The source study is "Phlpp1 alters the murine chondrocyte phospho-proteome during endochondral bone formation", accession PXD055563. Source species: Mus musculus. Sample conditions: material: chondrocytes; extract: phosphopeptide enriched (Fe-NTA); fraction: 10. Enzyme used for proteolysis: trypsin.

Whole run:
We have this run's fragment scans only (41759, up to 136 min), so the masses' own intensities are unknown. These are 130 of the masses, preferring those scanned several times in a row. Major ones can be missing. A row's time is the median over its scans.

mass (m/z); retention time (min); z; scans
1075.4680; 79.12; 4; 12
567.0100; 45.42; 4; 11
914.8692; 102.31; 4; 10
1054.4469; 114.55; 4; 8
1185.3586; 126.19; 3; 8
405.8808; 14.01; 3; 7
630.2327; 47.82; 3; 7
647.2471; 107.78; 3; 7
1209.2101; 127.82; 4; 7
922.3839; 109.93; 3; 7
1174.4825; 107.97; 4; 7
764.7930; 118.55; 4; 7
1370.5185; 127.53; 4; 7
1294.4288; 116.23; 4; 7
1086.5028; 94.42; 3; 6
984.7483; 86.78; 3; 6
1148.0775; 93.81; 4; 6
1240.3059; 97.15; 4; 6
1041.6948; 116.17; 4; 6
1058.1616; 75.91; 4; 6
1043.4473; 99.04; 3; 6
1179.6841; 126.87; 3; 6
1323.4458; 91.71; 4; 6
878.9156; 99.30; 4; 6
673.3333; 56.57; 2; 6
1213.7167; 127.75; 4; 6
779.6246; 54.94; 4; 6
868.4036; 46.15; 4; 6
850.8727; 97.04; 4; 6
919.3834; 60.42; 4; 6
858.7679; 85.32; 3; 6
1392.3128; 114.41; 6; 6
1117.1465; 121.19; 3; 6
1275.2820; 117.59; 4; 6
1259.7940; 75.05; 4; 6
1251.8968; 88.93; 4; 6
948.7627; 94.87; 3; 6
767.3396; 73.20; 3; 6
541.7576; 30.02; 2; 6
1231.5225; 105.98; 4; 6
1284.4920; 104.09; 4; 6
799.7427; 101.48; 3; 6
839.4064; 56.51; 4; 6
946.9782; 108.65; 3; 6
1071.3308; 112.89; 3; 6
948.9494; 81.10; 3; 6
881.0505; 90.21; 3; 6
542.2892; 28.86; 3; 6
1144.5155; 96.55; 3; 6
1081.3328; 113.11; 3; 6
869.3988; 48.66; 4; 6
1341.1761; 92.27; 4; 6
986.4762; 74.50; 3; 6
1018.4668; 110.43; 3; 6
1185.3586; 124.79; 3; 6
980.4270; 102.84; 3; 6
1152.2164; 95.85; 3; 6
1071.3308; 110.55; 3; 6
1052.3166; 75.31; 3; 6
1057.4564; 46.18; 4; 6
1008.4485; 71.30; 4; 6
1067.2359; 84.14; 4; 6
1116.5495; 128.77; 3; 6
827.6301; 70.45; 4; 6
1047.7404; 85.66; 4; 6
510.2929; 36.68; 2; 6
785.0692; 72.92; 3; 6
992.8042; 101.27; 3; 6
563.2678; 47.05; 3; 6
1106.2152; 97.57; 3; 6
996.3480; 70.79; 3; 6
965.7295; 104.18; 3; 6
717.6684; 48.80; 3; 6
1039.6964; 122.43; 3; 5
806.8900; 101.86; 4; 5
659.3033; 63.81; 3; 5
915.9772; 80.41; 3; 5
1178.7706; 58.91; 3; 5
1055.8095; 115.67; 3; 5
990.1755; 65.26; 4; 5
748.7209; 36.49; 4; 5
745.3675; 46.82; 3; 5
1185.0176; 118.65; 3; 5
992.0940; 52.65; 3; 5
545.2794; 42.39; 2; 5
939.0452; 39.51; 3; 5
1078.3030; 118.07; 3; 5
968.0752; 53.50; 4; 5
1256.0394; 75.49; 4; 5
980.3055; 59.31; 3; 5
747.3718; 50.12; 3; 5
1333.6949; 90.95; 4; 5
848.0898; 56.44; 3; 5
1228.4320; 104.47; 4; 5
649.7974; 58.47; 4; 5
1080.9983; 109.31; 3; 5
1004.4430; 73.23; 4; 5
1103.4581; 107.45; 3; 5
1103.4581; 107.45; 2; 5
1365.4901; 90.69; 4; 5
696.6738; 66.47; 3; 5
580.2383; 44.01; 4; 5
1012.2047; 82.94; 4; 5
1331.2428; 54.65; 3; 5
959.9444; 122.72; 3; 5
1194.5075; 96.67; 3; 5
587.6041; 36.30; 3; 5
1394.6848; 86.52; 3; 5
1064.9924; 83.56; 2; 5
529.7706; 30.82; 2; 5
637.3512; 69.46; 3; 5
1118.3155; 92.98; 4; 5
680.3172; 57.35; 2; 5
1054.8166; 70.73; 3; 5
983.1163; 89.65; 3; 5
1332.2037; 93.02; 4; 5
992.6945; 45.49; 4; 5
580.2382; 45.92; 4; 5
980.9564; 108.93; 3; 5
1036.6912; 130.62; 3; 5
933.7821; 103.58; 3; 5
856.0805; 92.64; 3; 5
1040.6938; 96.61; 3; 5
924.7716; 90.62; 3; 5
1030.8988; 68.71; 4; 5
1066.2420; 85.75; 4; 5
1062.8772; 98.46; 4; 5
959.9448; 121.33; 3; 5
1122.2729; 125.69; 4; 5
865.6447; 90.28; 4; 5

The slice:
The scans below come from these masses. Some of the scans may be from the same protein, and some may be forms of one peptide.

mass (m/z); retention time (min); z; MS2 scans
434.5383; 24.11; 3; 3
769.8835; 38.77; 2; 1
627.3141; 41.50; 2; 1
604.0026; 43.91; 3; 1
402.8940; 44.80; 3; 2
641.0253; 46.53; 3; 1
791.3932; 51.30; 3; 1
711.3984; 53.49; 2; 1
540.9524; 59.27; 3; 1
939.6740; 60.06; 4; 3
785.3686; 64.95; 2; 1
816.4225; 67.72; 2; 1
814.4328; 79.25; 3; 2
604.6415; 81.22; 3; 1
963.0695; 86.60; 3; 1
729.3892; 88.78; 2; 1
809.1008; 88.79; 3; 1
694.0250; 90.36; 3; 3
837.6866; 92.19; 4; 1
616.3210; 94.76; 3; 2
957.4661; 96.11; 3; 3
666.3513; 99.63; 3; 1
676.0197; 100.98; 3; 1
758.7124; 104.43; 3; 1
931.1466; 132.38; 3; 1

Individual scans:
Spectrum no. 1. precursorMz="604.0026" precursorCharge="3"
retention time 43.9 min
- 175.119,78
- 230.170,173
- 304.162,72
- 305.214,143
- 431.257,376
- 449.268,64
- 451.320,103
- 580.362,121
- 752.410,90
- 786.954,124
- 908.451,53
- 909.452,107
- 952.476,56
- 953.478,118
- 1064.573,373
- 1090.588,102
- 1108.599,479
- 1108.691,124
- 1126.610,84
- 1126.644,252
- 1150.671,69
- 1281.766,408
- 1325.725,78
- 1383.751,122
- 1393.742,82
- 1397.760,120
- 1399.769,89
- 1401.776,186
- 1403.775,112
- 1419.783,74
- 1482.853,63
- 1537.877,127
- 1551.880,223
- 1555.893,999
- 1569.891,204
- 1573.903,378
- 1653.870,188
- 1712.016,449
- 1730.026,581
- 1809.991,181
Hits:
- [TMTpro]-GS[Phospho]PK[TMTpro]GDEK[TMTpro]	good
Assigned peaks:
m/z 451.320: y(1)
m/z 580.362: y(2)
m/z 752.410: y(4)
m/z 1281.766: y(6)
m/z 431.257: b(2)-98
m/z 1809.991: p
m/z 305.214: whole tag

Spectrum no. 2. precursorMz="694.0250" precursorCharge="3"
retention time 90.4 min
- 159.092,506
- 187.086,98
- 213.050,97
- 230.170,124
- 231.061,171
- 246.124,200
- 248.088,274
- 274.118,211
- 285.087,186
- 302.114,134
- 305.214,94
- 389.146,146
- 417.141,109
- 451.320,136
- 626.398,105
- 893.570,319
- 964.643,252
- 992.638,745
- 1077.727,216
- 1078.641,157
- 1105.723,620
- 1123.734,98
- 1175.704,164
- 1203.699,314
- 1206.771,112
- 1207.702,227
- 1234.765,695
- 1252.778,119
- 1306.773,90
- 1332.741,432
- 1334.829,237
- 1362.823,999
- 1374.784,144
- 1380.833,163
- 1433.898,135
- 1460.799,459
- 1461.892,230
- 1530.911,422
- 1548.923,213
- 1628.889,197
Hits:
- [TMTpro]-SK[TMTpro]S[Phospho]VIEQVSWDN	good
- [TMTpro]-S[Phospho]K[TMTpro]SVIEQVSWDN	speculative
These differ only in where the modification sits.
Assigned peaks for the first candidate:
m/z 248.088: y(2)
m/z 1203.699: b(5)
m/z 1332.741: b(6)
m/z 1460.799: b(7)
m/z 231.061: y(2)-17
m/z 417.141: y(3)-17
m/z 893.570: b(3)-98
m/z 992.638: b(4)-98
m/z 1105.723: b(5)-98
m/z 1234.765: b(6)-98
m/z 1362.823: b(7)-98
m/z 1461.892: b(8)-98
m/z 1548.923: b(9)-98
m/z 1628.889: b(9)-18
m/z 1175.704: a(5)
m/z 246.124: int SW-28
m/z 274.118: int SW
m/z 302.114: int WD
m/z 389.146: int SWD
m/z 159.092: immonium W
m/z 305.214: whole tag

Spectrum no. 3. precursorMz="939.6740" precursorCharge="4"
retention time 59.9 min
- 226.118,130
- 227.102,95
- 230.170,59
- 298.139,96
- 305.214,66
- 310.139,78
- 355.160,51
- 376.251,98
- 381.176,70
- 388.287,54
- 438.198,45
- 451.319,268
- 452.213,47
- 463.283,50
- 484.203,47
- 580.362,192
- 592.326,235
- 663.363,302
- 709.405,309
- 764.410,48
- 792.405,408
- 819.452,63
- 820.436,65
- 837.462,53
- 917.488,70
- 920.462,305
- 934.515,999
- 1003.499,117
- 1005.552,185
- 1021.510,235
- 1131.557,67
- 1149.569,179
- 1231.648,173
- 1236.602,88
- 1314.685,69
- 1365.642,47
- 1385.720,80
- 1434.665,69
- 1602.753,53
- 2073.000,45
Hits:
- [TMTpro]-ASEAEQTQSES[Phospho]PAAEEATAAT[Phospho]PEAPQEEK[TMTpro]	good
Assigned peaks:
m/z 451.319: y(1)
m/z 580.362: y(2)
m/z 709.405: y(3)
m/z 837.462: y(4)
m/z 934.515: y(5)
m/z 1005.552: y(6)
m/z 1231.648: y(8)
m/z 376.251: b(1)
m/z 463.283: b(2)
m/z 592.326: b(3)
m/z 663.363: b(4)
m/z 792.405: b(5)
m/z 920.462: b(6)
m/z 1021.510: b(7)
m/z 1149.569: b(8)
m/z 1236.602: b(9)
m/z 1365.642: b(10)
m/z 819.452: y(4)-18
m/z 820.436: y(4)-17
m/z 917.488: y(5)-17
m/z 1314.685: y(9)-98
m/z 1385.720: y(10)-98
m/z 1003.499: b(7)-18
m/z 1131.557: b(8)-18
m/z 1434.665: b(11)-98
m/z 1602.753: b(13)-98
m/z 764.410: a(5)
m/z 226.118: int PQ
m/z 227.102: int PE
m/z 298.139: int PEA
m/z 355.160: int PQE
m/z 484.203: int PQEE
m/z 305.214: whole tag

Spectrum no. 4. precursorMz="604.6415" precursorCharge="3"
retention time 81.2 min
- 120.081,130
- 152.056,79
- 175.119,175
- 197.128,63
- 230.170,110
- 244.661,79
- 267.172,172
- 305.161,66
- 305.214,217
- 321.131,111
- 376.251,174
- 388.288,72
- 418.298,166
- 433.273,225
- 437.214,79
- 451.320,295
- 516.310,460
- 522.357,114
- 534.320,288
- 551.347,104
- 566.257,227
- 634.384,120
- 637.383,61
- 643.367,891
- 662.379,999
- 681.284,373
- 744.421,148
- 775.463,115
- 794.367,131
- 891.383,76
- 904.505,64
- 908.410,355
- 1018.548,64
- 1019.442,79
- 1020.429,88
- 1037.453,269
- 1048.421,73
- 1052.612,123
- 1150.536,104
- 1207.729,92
Hits:
- [TMTpro]-AGTQIENIDEDFR	firm
Assigned peaks:
m/z 175.119: y(1)
m/z 437.214: y(3)
m/z 566.257: y(4)
m/z 681.284: y(5)
m/z 794.367: y(6)
m/z 908.410: y(7)
m/z 1037.453: y(8)
m/z 1150.536: y(9)
m/z 376.251: b(1)
m/z 433.273: b(2)
m/z 534.320: b(3)
m/z 662.379: b(4)
m/z 775.463: b(5)
m/z 904.505: b(6)
m/z 1018.548: b(7)
m/z 305.161: y(2)-17
m/z 891.383: y(7)-17
m/z 1019.442: y(8)-18
m/z 1020.429: y(8)-17
m/z 516.310: b(3)-18
m/z 634.384: a(4)
m/z 120.081: immonium F
m/z 305.214: whole tag

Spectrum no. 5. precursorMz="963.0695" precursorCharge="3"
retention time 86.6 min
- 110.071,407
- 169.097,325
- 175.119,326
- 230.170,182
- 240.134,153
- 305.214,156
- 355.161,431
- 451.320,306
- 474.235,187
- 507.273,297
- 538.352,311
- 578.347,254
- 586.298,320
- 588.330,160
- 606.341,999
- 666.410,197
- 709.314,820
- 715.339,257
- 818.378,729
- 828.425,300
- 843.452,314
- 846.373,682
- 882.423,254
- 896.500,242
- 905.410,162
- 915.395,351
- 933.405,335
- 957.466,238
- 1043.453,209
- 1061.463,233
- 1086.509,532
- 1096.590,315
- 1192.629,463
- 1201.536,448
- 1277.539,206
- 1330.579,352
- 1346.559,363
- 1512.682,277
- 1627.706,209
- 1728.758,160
Hits:
- [TMTpro]-EC[Carbamidomethyl]DHSQTDS[Phospho]LEDEEIETFYR	firm
Assigned peaks:
m/z 175.119: y(1)
m/z 586.298: y(4)
m/z 715.339: y(5)
m/z 828.425: y(6)
m/z 957.466: y(7)
m/z 1086.509: y(8)
m/z 1201.536: y(9)
m/z 1330.579: y(10)
m/z 709.314: b(3)
m/z 846.373: b(4)
m/z 933.405: b(5)
m/z 1061.463: b(6)
m/z 1277.539: b(8)
m/z 1512.682: y(12)-98
m/z 1627.706: y(13)-98
m/z 1728.758: y(14)-98
m/z 915.395: b(5)-18
m/z 1043.453: b(6)-18
m/z 1346.559: b(9)-98
m/z 818.378: a(4)
m/z 905.410: a(5)
m/z 110.071: immonium H
m/z 305.214: whole tag

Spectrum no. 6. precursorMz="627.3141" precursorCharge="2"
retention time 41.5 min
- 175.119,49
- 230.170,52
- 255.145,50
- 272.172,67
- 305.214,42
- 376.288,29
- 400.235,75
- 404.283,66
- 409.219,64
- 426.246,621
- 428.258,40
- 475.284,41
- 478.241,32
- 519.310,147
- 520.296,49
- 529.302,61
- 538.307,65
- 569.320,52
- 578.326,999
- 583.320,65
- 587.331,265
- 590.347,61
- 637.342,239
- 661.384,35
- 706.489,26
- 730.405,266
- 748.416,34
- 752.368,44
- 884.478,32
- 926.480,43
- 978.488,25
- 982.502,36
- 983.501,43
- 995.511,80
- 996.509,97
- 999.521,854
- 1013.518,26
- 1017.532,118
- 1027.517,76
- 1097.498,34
Hits:
- [TMTpro]-VDAAS[Phospho]PGPR	firm
Assigned peaks:
m/z 175.119: y(1)
m/z 272.172: y(2)
m/z 426.246: y(4)
m/z 404.283: b(1)
m/z 519.310: b(2)
m/z 590.347: b(3)
m/z 661.384: b(4)
m/z 255.145: y(2)-17
m/z 409.219: y(4)-17
m/z 637.342: y(7)-98
m/z 752.368: y(8)-98
m/z 730.405: b(5)-98
m/z 884.478: b(7)-98
m/z 376.288: a(1)
m/z 578.326: p-98^2+
m/z 305.214: whole tag

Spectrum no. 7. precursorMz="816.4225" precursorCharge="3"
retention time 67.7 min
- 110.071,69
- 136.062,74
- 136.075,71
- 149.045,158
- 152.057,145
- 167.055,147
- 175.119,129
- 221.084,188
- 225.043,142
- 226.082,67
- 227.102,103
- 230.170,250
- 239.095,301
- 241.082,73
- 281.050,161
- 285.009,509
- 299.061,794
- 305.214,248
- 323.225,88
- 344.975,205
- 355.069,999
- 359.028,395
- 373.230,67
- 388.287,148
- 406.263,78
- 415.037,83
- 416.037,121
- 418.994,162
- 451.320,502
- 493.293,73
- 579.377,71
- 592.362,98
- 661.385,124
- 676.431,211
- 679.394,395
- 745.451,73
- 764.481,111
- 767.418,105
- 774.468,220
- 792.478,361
Hits:
- [TMTpro]-TSVSLPESQQQNS[Phospho]PQK[TMTpro] with an M+1 precursor	good
Assigned peaks:
m/z 451.320: y(1)
m/z 579.377: y(2)
m/z 676.431: y(3)
m/z 406.263: b(1)
m/z 493.293: b(2)
m/z 592.362: b(3)
m/z 679.394: b(4)
m/z 792.478: b(5)
m/z 745.451: y(4)-98
m/z 373.230: y(4)-98^2+
m/z 661.385: b(4)-18
m/z 774.468: b(5)-18
m/z 764.481: a(5)
m/z 305.214: whole tag

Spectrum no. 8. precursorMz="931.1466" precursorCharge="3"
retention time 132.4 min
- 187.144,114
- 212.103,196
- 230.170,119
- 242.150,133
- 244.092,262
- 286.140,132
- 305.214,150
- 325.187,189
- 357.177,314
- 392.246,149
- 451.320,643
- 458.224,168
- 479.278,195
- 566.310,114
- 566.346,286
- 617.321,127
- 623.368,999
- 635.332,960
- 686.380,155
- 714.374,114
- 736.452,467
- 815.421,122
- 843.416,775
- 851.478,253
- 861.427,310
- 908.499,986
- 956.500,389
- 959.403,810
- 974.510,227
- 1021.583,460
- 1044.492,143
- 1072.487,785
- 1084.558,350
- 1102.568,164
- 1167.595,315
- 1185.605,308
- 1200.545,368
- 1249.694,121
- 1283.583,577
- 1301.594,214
Hits:
- [TMTpro]-SSSS[Phospho]PELQTLQDILGDLGDK[TMTpro]	firm
Assigned peaks:
m/z 451.320: y(1)
m/z 566.346: y(2)
m/z 623.368: y(3)
m/z 736.452: y(4)
m/z 851.478: y(5)
m/z 908.499: y(6)
m/z 1021.583: y(7)
m/z 1249.694: y(9)
m/z 392.246: b(1)
m/z 479.278: b(2)
m/z 566.310: b(3)
m/z 959.403: b(6)
m/z 1072.487: b(7)
m/z 1200.545: b(8)
m/z 1301.594: b(9)
m/z 635.332: b(4)-98
m/z 861.427: b(6)-98
m/z 974.510: b(7)-98
m/z 1102.568: b(8)-98
m/z 1283.583: b(9)-18
m/z 1044.492: a(7)
m/z 242.150: int LQ
m/z 244.092: int QD
m/z 286.140: int LGD
m/z 357.177: int LQD
m/z 458.224: int TLQD
m/z 305.214: whole tag

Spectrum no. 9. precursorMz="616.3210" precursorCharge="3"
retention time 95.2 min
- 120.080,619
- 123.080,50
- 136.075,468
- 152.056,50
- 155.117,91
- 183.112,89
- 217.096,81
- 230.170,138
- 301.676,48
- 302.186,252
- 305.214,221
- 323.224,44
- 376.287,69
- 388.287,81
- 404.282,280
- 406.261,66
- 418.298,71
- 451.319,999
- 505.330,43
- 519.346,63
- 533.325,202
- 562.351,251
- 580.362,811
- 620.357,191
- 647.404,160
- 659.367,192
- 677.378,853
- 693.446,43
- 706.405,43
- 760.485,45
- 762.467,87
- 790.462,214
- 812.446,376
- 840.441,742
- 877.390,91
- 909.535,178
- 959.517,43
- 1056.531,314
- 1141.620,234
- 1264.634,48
Hits:
- [TMTpro]-VESGYFS[Phospho]LEK[TMTpro]	firm
Assigned peaks:
m/z 451.319: y(1)
m/z 580.362: y(2)
m/z 693.446: y(3)
m/z 404.282: b(1)
m/z 533.325: b(2)
m/z 620.357: b(3)
m/z 677.378: b(4)
m/z 840.441: b(5)
m/z 562.351: y(2)-18
m/z 762.467: y(4)-98
m/z 909.535: y(5)-98
m/z 659.367: b(4)-18
m/z 1056.531: b(7)-98
m/z 376.287: a(1)
m/z 505.330: a(2)
m/z 812.446: a(5)
m/z 120.080: immonium F
m/z 136.075: immonium Y
m/z 305.214: whole tag

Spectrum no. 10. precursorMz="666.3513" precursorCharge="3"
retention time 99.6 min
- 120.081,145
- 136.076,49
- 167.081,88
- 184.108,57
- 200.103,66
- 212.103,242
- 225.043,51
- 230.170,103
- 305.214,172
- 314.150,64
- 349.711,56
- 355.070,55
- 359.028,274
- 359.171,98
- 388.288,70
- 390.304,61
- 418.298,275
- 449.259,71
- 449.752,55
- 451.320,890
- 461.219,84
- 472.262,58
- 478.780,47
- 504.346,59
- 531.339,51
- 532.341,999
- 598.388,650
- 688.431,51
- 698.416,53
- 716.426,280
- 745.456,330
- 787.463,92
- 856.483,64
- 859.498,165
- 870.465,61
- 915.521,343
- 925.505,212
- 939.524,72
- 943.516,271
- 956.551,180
Hits:
- [TMTpro]-LNPSAS[Phospho]SPNFFK[TMTpro]	tentative
- [TMTpro]-LNPSASS[Phospho]PNFFK[TMTpro]	tentative
These differ only in where the modification sits.
Assigned peaks for the first candidate:
m/z 451.320: y(1)
m/z 598.388: y(2)
m/z 745.456: y(3)
m/z 859.498: y(4)
m/z 956.551: y(5)
m/z 478.780: y(5)^2+
m/z 418.298: b(1)
m/z 532.341: b(2)
m/z 716.426: b(4)
m/z 787.463: b(5)
m/z 939.524: y(5)-17
m/z 698.416: b(4)-18
m/z 856.483: b(6)-98
m/z 943.516: b(7)-98
m/z 390.304: a(1)
m/z 504.346: a(2)
m/z 688.431: a(4)
m/z 184.108: int NP-28
m/z 212.103: int NP
m/z 359.171: int PNF
m/z 120.081: immonium F
m/z 305.214: whole tag

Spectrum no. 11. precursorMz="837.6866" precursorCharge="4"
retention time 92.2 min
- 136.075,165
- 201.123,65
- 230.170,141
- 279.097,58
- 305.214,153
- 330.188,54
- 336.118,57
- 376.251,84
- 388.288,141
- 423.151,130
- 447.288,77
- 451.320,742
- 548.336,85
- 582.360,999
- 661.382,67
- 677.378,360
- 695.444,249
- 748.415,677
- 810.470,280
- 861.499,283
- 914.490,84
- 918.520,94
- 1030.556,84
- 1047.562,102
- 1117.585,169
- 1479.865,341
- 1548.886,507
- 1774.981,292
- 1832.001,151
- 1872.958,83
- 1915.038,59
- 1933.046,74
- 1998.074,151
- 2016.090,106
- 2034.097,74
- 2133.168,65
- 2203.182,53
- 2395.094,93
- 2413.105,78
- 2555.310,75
Hits:
- [TMTpro]-AATEALGEK[TMTpro]S[Phospho]PEGTTVSGYDIMK[TMTpro]	firm
Assigned peaks:
m/z 451.320: y(1)
m/z 582.360: y(2)
m/z 695.444: y(3)
m/z 810.470: y(4)
m/z 1030.556: y(6)
m/z 1117.585: y(7)
m/z 376.251: b(1)
m/z 447.288: b(2)
m/z 548.336: b(3)
m/z 677.378: b(4)
m/z 748.415: b(5)
m/z 861.499: b(6)
m/z 918.520: b(7)
m/z 1047.562: b(8)
m/z 1479.865: b(9)
m/z 1872.958: b(12)
m/z 2203.182: y(15)-98
m/z 1548.886: b(10)-98
m/z 1774.981: b(12)-98
m/z 1832.001: b(13)-98
m/z 1933.046: b(14)-98
m/z 2034.097: b(15)-98
m/z 2133.168: b(16)-98
m/z 2555.310: b(20)-98
m/z 201.123: int TV
m/z 279.097: int YD
m/z 336.118: int GYD
m/z 423.151: int SGYD
m/z 136.075: immonium Y
m/z 305.214: whole tag

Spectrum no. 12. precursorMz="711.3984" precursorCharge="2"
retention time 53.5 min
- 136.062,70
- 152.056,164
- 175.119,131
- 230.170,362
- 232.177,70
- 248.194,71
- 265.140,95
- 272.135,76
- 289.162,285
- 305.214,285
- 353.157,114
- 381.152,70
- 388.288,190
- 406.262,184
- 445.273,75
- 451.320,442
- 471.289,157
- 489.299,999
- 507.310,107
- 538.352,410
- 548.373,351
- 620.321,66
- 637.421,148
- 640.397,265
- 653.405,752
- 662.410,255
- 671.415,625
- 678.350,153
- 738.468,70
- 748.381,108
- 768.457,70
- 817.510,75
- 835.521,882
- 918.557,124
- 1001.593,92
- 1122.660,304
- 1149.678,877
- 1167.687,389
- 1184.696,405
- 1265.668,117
Hits:
- [TMTpro]-TT[Phospho]PTVSK[TMTpro]	firm
Assigned peaks:
m/z 451.320: y(1)
m/z 538.352: y(2)
m/z 637.421: y(3)
m/z 738.468: y(4)
m/z 835.521: y(5)
m/z 406.262: b(1)
m/z 817.510: y(5)-18
m/z 918.557: y(6)-98
m/z 489.299: b(2)-98
m/z 662.410: p-98^2+
m/z 305.214: whole tag

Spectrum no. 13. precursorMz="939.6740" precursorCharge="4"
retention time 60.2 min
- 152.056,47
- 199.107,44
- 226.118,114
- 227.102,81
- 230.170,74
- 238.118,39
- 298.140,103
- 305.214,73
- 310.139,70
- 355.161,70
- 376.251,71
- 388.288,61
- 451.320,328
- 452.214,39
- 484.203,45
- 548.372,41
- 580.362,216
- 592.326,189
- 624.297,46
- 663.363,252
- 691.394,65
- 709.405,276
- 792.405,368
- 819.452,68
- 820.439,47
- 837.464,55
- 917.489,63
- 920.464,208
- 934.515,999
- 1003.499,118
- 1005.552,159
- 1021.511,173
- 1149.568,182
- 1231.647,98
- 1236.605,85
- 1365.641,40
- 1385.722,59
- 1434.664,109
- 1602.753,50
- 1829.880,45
The same precursor as scan 3 and at about the same time. The peaks in common include that scan's b(10), y(1), y(2), y(3), y(4), y(5), y(6) and y(8).
Hits:
- [TMTpro]-ASEAEQTQSES[Phospho]PAAEEATAAT[Phospho]PEAPQEEK[TMTpro]	good
Assigned peaks:
m/z 451.320: y(1)
m/z 580.362: y(2)
m/z 709.405: y(3)
m/z 837.464: y(4)
m/z 934.515: y(5)
m/z 1005.552: y(6)
m/z 1231.647: y(8)
m/z 376.251: b(1)
m/z 592.326: b(3)
m/z 663.363: b(4)
m/z 792.405: b(5)
m/z 920.464: b(6)
m/z 1021.511: b(7)
m/z 1149.568: b(8)
m/z 1236.605: b(9)
m/z 1365.641: b(10)
m/z 691.394: y(3)-18
m/z 819.452: y(4)-18
m/z 820.439: y(4)-17
m/z 917.489: y(5)-17
m/z 1385.722: y(10)-98
m/z 1003.499: b(7)-18
m/z 1434.664: b(11)-98
m/z 1602.753: b(13)-98
m/z 199.107: int PE-28
m/z 226.118: int PQ
m/z 227.102: int PE
m/z 298.140: int PEA
m/z 355.161: int PQE
m/z 484.203: int PQEE
m/z 305.214: whole tag

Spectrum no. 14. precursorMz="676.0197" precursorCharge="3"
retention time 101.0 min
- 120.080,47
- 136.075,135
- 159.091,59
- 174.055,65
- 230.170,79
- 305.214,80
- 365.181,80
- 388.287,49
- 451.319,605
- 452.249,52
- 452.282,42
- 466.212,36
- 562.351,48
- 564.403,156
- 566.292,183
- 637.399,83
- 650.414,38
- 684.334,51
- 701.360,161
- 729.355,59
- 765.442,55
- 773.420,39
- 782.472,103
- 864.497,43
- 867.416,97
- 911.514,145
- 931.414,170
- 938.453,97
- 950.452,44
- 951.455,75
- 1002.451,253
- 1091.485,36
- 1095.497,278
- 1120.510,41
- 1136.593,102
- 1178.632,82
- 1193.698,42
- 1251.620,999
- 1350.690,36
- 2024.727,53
Hits:
- [TMTpro]-M[Oxidation]NYSDAIEW[Dioxidation]LK[TMTpro]	good
Assigned peaks:
m/z 451.319: y(1)
m/z 564.403: y(2)
m/z 782.472: y(3)
m/z 911.514: y(4)
m/z 452.249: b(1)
m/z 566.292: b(2)
m/z 729.355: b(3)
m/z 931.414: b(5)
m/z 1002.451: b(6)
m/z 765.442: y(3)-17
m/z 867.416: b(5)-64
m/z 938.453: b(6)-64
m/z 701.360: a(3)
m/z 136.075: immonium Y
m/z 159.091: immonium W
m/z 305.214: whole tag

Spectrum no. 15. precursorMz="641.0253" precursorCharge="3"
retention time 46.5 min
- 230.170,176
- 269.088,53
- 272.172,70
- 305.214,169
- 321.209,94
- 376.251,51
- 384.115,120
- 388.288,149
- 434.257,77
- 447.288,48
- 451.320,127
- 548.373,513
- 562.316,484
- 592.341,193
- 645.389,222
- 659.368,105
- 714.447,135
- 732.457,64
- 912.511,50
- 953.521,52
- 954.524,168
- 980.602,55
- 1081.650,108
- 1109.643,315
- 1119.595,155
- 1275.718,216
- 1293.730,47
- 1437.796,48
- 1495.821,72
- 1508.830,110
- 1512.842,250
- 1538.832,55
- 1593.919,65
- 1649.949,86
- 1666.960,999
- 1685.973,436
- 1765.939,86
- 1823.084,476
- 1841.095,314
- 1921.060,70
Hits:
- [TMTpro]-ENK[TMTpro]EPS[Phospho]PK[TMTpro]	firm
Assigned peaks:
m/z 451.320: y(1)
m/z 548.373: y(2)
m/z 434.257: b(1)
m/z 980.602: b(3)
m/z 1109.643: b(4)
m/z 714.447: y(4)-98
m/z 1275.718: b(6)-98
m/z 1081.650: a(4)
m/z 1921.060: p
m/z 305.214: whole tag

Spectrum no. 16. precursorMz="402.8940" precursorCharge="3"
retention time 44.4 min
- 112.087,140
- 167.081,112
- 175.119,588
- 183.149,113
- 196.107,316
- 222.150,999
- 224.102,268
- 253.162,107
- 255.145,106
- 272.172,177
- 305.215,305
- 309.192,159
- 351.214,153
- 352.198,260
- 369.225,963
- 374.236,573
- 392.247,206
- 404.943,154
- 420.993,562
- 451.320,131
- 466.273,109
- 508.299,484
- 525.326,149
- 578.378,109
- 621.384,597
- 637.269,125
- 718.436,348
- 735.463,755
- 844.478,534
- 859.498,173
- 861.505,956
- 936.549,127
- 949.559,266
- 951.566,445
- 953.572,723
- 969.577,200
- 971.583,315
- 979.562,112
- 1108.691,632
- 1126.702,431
Hits:
- [TMTpro]-S[Phospho]PLRPPR	firm
Assigned peaks:
m/z 175.119: y(1)
m/z 272.172: y(2)
m/z 369.225: y(3)
m/z 525.326: y(4)
m/z 735.463: y(6)
m/z 255.145: y(2)-17
m/z 351.214: y(3)-18
m/z 352.198: y(3)-17
m/z 508.299: y(4)-17
m/z 621.384: y(5)-17
m/z 718.436: y(6)-17
m/z 112.087: immonium R-17
m/z 305.215: whole tag

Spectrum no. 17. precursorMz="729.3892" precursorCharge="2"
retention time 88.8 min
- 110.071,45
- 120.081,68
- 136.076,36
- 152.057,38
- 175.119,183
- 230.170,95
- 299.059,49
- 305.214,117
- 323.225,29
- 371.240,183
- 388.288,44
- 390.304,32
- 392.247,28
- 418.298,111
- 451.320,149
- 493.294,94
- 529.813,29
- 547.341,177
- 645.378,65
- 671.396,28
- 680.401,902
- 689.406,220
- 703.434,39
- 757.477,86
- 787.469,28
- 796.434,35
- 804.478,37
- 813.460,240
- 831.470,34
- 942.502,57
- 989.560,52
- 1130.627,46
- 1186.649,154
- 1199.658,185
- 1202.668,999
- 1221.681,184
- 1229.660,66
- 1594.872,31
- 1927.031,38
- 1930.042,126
Hits:
- [TMTpro]-LEPLYS[Phospho]PVR	firm
Assigned peaks:
m/z 175.119: y(1)
m/z 371.240: y(3)
m/z 418.298: b(1)
m/z 547.341: b(2)
m/z 757.477: b(4)
m/z 813.460: y(7)-98
m/z 942.502: y(8)-98
m/z 989.560: b(6)-98
m/z 390.304: a(1)
m/z 680.401: p-98^2+
m/z 136.076: immonium Y
m/z 305.214: whole tag

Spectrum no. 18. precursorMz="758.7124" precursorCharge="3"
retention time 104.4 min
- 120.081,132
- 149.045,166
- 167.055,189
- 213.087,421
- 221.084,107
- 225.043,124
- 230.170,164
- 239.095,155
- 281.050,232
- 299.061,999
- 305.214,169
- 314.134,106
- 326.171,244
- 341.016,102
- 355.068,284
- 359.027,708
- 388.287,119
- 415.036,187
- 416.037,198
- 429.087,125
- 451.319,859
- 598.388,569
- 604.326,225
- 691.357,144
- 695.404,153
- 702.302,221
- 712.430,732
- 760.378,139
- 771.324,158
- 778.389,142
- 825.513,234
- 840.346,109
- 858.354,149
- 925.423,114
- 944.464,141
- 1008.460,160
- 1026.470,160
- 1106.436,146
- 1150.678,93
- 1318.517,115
Hits:
- [TMTpro]-S[Phospho]TESSM[Oxidation]TPDLLNFK[TMTpro]	tentative
- [TMTpro]-ST[Phospho]ESSM[Oxidation]TPDLLNFK[TMTpro]	tentative
These differ only in where the modification sits.
Assigned peaks for the first candidate:
m/z 451.319: y(1)
m/z 598.388: y(2)
m/z 712.430: y(3)
m/z 825.513: y(4)
m/z 1150.678: y(7)
m/z 702.302: b(3)
m/z 695.404: y(3)-17
m/z 604.326: b(3)-98
m/z 691.357: b(4)-98
m/z 771.324: b(4)-18
m/z 778.389: b(5)-98
m/z 858.354: b(5)-18
m/z 925.423: b(6)-98
m/z 1026.470: b(7)-98
m/z 1106.436: b(7)-18
m/z 1318.517: b(9)-18
m/z 213.087: int PD
m/z 314.134: int TPD
m/z 326.171: int PDL
m/z 120.081: immonium F
m/z 305.214: whole tag

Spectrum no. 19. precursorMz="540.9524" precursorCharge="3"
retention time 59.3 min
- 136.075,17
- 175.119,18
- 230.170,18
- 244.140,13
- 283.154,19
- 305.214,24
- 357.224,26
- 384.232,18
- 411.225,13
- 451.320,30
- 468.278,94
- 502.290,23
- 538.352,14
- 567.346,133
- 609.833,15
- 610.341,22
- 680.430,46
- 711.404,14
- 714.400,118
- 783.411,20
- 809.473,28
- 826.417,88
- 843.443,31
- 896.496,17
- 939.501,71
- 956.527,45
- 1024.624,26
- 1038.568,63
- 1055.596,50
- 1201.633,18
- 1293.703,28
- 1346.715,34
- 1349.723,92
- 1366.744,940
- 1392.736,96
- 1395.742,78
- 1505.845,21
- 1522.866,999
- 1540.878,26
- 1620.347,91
Hits:
- [TMTpro]-YVIESNRIS[Phospho]R	firm
Assigned peaks:
m/z 175.119: y(1)
m/z 468.278: b(1)
m/z 567.346: b(2)
m/z 680.430: b(3)
m/z 809.473: b(4)
m/z 896.496: b(5)
m/z 244.140: y(2)-98
m/z 357.224: y(3)-98
m/z 714.400: y(6)-98
m/z 843.443: y(7)-98
m/z 956.527: y(8)-98
m/z 1055.596: y(9)-98
m/z 136.075: immonium Y
m/z 305.214: whole tag

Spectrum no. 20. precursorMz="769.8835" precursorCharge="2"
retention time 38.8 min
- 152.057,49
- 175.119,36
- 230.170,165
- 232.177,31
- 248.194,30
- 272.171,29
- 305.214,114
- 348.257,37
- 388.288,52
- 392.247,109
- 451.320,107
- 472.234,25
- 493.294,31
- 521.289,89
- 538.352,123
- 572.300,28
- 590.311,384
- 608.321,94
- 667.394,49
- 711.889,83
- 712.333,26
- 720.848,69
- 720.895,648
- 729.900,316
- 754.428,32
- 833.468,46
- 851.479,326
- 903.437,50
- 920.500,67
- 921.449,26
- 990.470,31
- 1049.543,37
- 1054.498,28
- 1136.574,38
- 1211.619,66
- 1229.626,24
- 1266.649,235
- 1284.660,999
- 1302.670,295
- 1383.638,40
Hits:
- [TMTpro]-SES[Phospho]PSESK[TMTpro]	firm
Assigned peaks:
m/z 451.320: y(1)
m/z 538.352: y(2)
m/z 667.394: y(3)
m/z 754.428: y(4)
m/z 851.479: y(5)
m/z 392.247: b(1)
m/z 521.289: b(2)
m/z 833.468: y(5)-18
m/z 920.500: y(6)-98
m/z 1049.543: y(7)-98
m/z 590.311: b(3)-98
m/z 903.437: b(6)-98
m/z 990.470: b(7)-98
m/z 493.294: a(2)
m/z 720.895: p-98^2+
m/z 305.214: whole tag

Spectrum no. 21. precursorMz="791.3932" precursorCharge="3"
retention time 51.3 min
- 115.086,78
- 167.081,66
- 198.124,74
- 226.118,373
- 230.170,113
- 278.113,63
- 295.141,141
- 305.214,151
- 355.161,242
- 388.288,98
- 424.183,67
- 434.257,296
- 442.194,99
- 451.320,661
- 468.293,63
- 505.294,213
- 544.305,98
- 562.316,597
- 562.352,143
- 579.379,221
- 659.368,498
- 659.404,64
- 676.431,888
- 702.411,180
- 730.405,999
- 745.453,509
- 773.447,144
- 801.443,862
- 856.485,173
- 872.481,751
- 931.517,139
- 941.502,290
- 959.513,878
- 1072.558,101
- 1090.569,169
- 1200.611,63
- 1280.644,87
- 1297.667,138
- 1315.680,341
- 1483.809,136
Hits:
- [TMTpro]-EAGPAAASPQESES[Phospho]PQK[TMTpro]	firm
Assigned peaks:
m/z 451.320: y(1)
m/z 579.379: y(2)
m/z 676.431: y(3)
m/z 434.257: b(1)
m/z 505.294: b(2)
m/z 562.316: b(3)
m/z 659.368: b(4)
m/z 730.405: b(5)
m/z 801.443: b(6)
m/z 872.481: b(7)
m/z 959.513: b(8)
m/z 562.352: y(2)-17
m/z 659.404: y(3)-17
m/z 745.453: y(4)-98
m/z 1090.569: y(7)-98
m/z 1315.680: y(9)-98
m/z 544.305: b(3)-18
m/z 941.502: b(8)-18
m/z 702.411: a(5)
m/z 773.447: a(6)
m/z 931.517: a(8)
m/z 198.124: int PQ-28
m/z 226.118: int PQ
m/z 355.161: int PQE
m/z 442.194: int SPQE
m/z 305.214: whole tag

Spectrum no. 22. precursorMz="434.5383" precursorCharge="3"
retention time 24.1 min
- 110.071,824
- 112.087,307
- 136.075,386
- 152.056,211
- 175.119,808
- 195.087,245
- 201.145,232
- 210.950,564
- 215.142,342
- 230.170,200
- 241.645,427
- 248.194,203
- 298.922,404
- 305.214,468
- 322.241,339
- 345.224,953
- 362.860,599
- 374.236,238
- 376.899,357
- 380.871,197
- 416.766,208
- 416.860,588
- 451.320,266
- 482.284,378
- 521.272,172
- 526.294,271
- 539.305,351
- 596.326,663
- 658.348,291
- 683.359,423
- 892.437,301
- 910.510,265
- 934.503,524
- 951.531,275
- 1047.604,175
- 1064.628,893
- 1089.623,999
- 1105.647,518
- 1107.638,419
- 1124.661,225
Hits:
- [TMTpro]-S[Phospho]M[Oxidation]SGGHGLR	firm
Assigned peaks:
m/z 175.119: y(1)
m/z 345.224: y(3)
m/z 482.284: y(4)
m/z 241.645: y(4)^2+
m/z 539.305: y(5)
m/z 596.326: y(6)
m/z 683.359: y(7)
m/z 521.272: b(2)-98
m/z 110.071: immonium H
m/z 112.087: immonium R-17
m/z 305.214: whole tag

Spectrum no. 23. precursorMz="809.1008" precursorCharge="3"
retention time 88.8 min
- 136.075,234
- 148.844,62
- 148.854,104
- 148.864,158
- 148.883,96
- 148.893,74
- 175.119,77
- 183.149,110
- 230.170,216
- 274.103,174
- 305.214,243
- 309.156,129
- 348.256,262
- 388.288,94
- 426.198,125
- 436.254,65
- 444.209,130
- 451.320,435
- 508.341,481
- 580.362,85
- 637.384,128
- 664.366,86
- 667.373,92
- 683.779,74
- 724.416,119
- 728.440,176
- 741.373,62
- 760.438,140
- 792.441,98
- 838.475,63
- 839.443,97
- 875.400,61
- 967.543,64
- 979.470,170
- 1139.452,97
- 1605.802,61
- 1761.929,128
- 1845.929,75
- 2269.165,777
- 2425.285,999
Hits:
- [TMTpro]-MLDAEDIVNTARPDEK[TMTpro]	good
Assigned peaks:
m/z 451.320: y(1)
m/z 580.362: y(2)
m/z 792.441: y(4)
m/z 667.373: y(9)^2+
m/z 1761.929: y(13)
m/z 436.254: b(1)
m/z 664.366: b(3)
m/z 979.470: b(6)
m/z 1845.929: b(14)
m/z 2425.285: p
m/z 305.214: whole tag

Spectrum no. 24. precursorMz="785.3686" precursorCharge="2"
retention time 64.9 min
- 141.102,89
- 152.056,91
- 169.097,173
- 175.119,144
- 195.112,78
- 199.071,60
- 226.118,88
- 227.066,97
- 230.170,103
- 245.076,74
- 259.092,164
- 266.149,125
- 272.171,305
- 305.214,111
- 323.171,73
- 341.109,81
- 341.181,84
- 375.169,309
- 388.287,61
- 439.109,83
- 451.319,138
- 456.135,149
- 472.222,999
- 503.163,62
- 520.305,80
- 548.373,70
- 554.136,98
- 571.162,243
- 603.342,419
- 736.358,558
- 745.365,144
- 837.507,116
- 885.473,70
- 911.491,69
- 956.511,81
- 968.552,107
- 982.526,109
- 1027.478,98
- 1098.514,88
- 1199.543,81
Hits:
- [TMTpro]-NTT[Phospho]PTGAAPPAGM	fair
- [TMTpro]-NTTPT[Phospho]GAAPPAGM	speculative
These differ only in where the modification sits.
Assigned peaks for the first candidate:
m/z 375.169: y(4)
m/z 472.222: y(5)
m/z 520.305: b(2)
m/z 1027.478: b(7)
m/z 1098.514: b(8)
m/z 603.342: b(3)-98
m/z 226.118: int PAG
m/z 266.149: int APP
m/z 323.171: int PPAG
m/z 305.214: whole tag

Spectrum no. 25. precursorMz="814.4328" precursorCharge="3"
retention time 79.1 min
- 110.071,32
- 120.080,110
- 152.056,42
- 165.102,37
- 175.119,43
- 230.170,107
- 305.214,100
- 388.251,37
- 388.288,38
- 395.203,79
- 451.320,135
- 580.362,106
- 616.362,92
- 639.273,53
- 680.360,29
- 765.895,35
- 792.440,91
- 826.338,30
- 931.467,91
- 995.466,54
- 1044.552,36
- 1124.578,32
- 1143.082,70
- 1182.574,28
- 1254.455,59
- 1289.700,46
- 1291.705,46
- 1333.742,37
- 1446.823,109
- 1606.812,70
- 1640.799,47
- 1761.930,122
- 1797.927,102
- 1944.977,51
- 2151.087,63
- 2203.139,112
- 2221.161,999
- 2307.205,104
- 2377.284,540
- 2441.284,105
Relative to scan 23, this peptide measures about 16.00 Da heavier. Shared peaks include that scan's y(1), y(2), y(4) and y(13). Moved by the same mass: scan 23's b(3) to 680.360, b(6) to 995.466.
Hits:
- [TMTpro]-M[Oxidation]LDAEDIVNTARPDEK[TMTpro]	good
Assigned peaks:
m/z 451.320: y(1)
m/z 580.362: y(2)
m/z 792.440: y(4)
m/z 1333.742: y(9)
m/z 1446.823: y(10)
m/z 1761.930: y(13)
m/z 680.360: b(3)
m/z 995.466: b(6)
m/z 931.467: b(14)^2+
m/z 616.362: b(3)-64
m/z 1044.552: b(7)-64
m/z 1797.927: b(14)-64
m/z 2441.284: p
m/z 305.214: whole tag

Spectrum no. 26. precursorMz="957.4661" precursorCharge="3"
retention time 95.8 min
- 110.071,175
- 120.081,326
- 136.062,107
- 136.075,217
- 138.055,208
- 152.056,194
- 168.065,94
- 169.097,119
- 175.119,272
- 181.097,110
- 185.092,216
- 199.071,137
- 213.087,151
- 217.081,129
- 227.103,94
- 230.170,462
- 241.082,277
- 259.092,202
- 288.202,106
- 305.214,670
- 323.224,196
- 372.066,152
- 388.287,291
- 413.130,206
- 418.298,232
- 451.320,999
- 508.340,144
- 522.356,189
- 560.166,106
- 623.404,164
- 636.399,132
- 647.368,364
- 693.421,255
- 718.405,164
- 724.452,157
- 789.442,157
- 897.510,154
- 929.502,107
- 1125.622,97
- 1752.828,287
Hits:
- [TMTpro]-IGGDAATT[Phospho]VNNN[Deamidated]TPDFGFGGQK[TMTpro]	speculative
- [TMTpro]-IGGDAATT[Phospho]VNN[Deamidated]NTPDFGFGGQK[TMTpro]	speculative
- [TMTpro]-IGGDAATT[Phospho]VN[Deamidated]NNTPDFGFGGQK[TMTpro]	speculative
Assigned peaks for the first candidate:
m/z 451.320: y(1)
m/z 636.399: y(3)
m/z 693.421: y(4)
m/z 897.510: y(6)
m/z 418.298: b(1)
m/z 647.368: b(4)
m/z 718.405: b(5)
m/z 789.442: b(6)
m/z 120.081: immonium F
m/z 305.214: whole tag

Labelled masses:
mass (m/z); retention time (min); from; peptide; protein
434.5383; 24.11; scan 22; [TMTpro]-S[Phospho]M[Oxidation]SGGHGLR; Tsc2
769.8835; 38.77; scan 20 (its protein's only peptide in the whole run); [TMTpro]-SES[Phospho]PSESK[TMTpro]; Pwwp3b (rests on one peptide)
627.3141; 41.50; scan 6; [TMTpro]-VDAAS[Phospho]PGPR; Bltp1
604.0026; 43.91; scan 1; [TMTpro]-GS[Phospho]PK[TMTpro]GDEK[TMTpro]; Spen
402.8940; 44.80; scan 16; [TMTpro]-S[Phospho]PLRPPR; Cdk11b
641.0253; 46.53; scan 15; [TMTpro]-ENK[TMTpro]EPS[Phospho]PK[TMTpro]; Myo9a
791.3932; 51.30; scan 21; [TMTpro]-EAGPAAASPQESES[Phospho]PQK[TMTpro]; Spen
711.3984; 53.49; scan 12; [TMTpro]-TT[Phospho]PTVSK[TMTpro]; Map4
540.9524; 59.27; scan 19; [TMTpro]-YVIESNRIS[Phospho]R; Myo9a
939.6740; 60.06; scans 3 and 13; [TMTpro]-ASEAEQTQSES[Phospho]PAAEEATAAT[Phospho]PEAPQEEK[TMTpro]; Spen
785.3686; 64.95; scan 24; [TMTpro]-NTT[Phospho]PTGAAPPAGM (uncertain); Map4, if the peptide is right
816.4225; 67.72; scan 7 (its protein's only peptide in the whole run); [TMTpro]-TSVSLPESQQQNS[Phospho]PQK[TMTpro] with an M+1 precursor; Jmjd1c (rests on one peptide)
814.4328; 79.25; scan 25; [TMTpro]-M[Oxidation]LDAEDIVNTARPDEK[TMTpro]; Actn4
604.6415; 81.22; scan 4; [TMTpro]-AGTQIENIDEDFR; Actn4
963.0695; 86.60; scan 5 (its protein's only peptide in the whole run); [TMTpro]-EC[Carbamidomethyl]DHSQTDS[Phospho]LEDEEIETFYR; Plcd1 (rests on one peptide)
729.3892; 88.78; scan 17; [TMTpro]-LEPLYS[Phospho]PVR; Tfip11
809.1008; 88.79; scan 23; [TMTpro]-MLDAEDIVNTARPDEK[TMTpro]; Actn4
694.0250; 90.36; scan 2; [TMTpro]-SK[TMTpro]S[Phospho]VIEQVSWDN (site uncertain); Mprip
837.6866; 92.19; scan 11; [TMTpro]-AATEALGEK[TMTpro]S[Phospho]PEGTTVSGYDIMK[TMTpro]; Mprip
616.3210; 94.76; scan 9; [TMTpro]-VESGYFS[Phospho]LEK[TMTpro]; Mprip
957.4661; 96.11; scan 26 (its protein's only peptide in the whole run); [TMTpro]-IGGDAATT[Phospho]VNNN[Deamidated]TPDFGFGGQK[TMTpro] (uncertain); Khsrp (rests on one peptide)
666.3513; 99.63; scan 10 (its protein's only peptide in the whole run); [TMTpro]-LNPSAS[Phospho]SPNFFK[TMTpro] (site uncertain); Tbc1d1 (rests on one peptide)
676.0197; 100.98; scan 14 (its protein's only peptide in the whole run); [TMTpro]-M[Oxidation]NYSDAIEW[Dioxidation]LK[TMTpro]; Nars1 (rests on one peptide)
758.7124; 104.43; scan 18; [TMTpro]-S[Phospho]TESSM[Oxidation]TPDLLNFK[TMTpro] (site uncertain); Mprip
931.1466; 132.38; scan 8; [TMTpro]-SSSS[Phospho]PELQTLQDILGDLGDK[TMTpro]; Tsc2

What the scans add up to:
- Scans 1, 3, 13 and 21: 3 peptides of Msx2-interacting protein (Spen, Q62504). These scans cover residues 1301-1308, 2121-2137 and 2356-2384 of its 3644 residues.
- Scans 2, 9, 11 and 18: 4 peptides of Myosin phosphatase Rho-interacting protein (Mprip, P97434). These scans cover residues 264-273, 376-389, 967-989 and 1013-1024 of its 1024 residues.
- Scans 4, 23 and 25: 2 peptides of Alpha-actinin-4 (Actn4, P57780). These scans cover residues 68-80 and 241-256 of its 912 residues.
- Scans 8 and 22: 2 peptides of Tuberin (Tsc2, Q61037). These scans cover residues 1130-1138 and 1386-1405 of its 1814 residues.
- Scans 15 and 19: 2 peptides of Unconventional myosin-IXa (Myo9a, Q8C170). These scans cover residues 1212-1221 and 1827-1834 of its 2542 residues.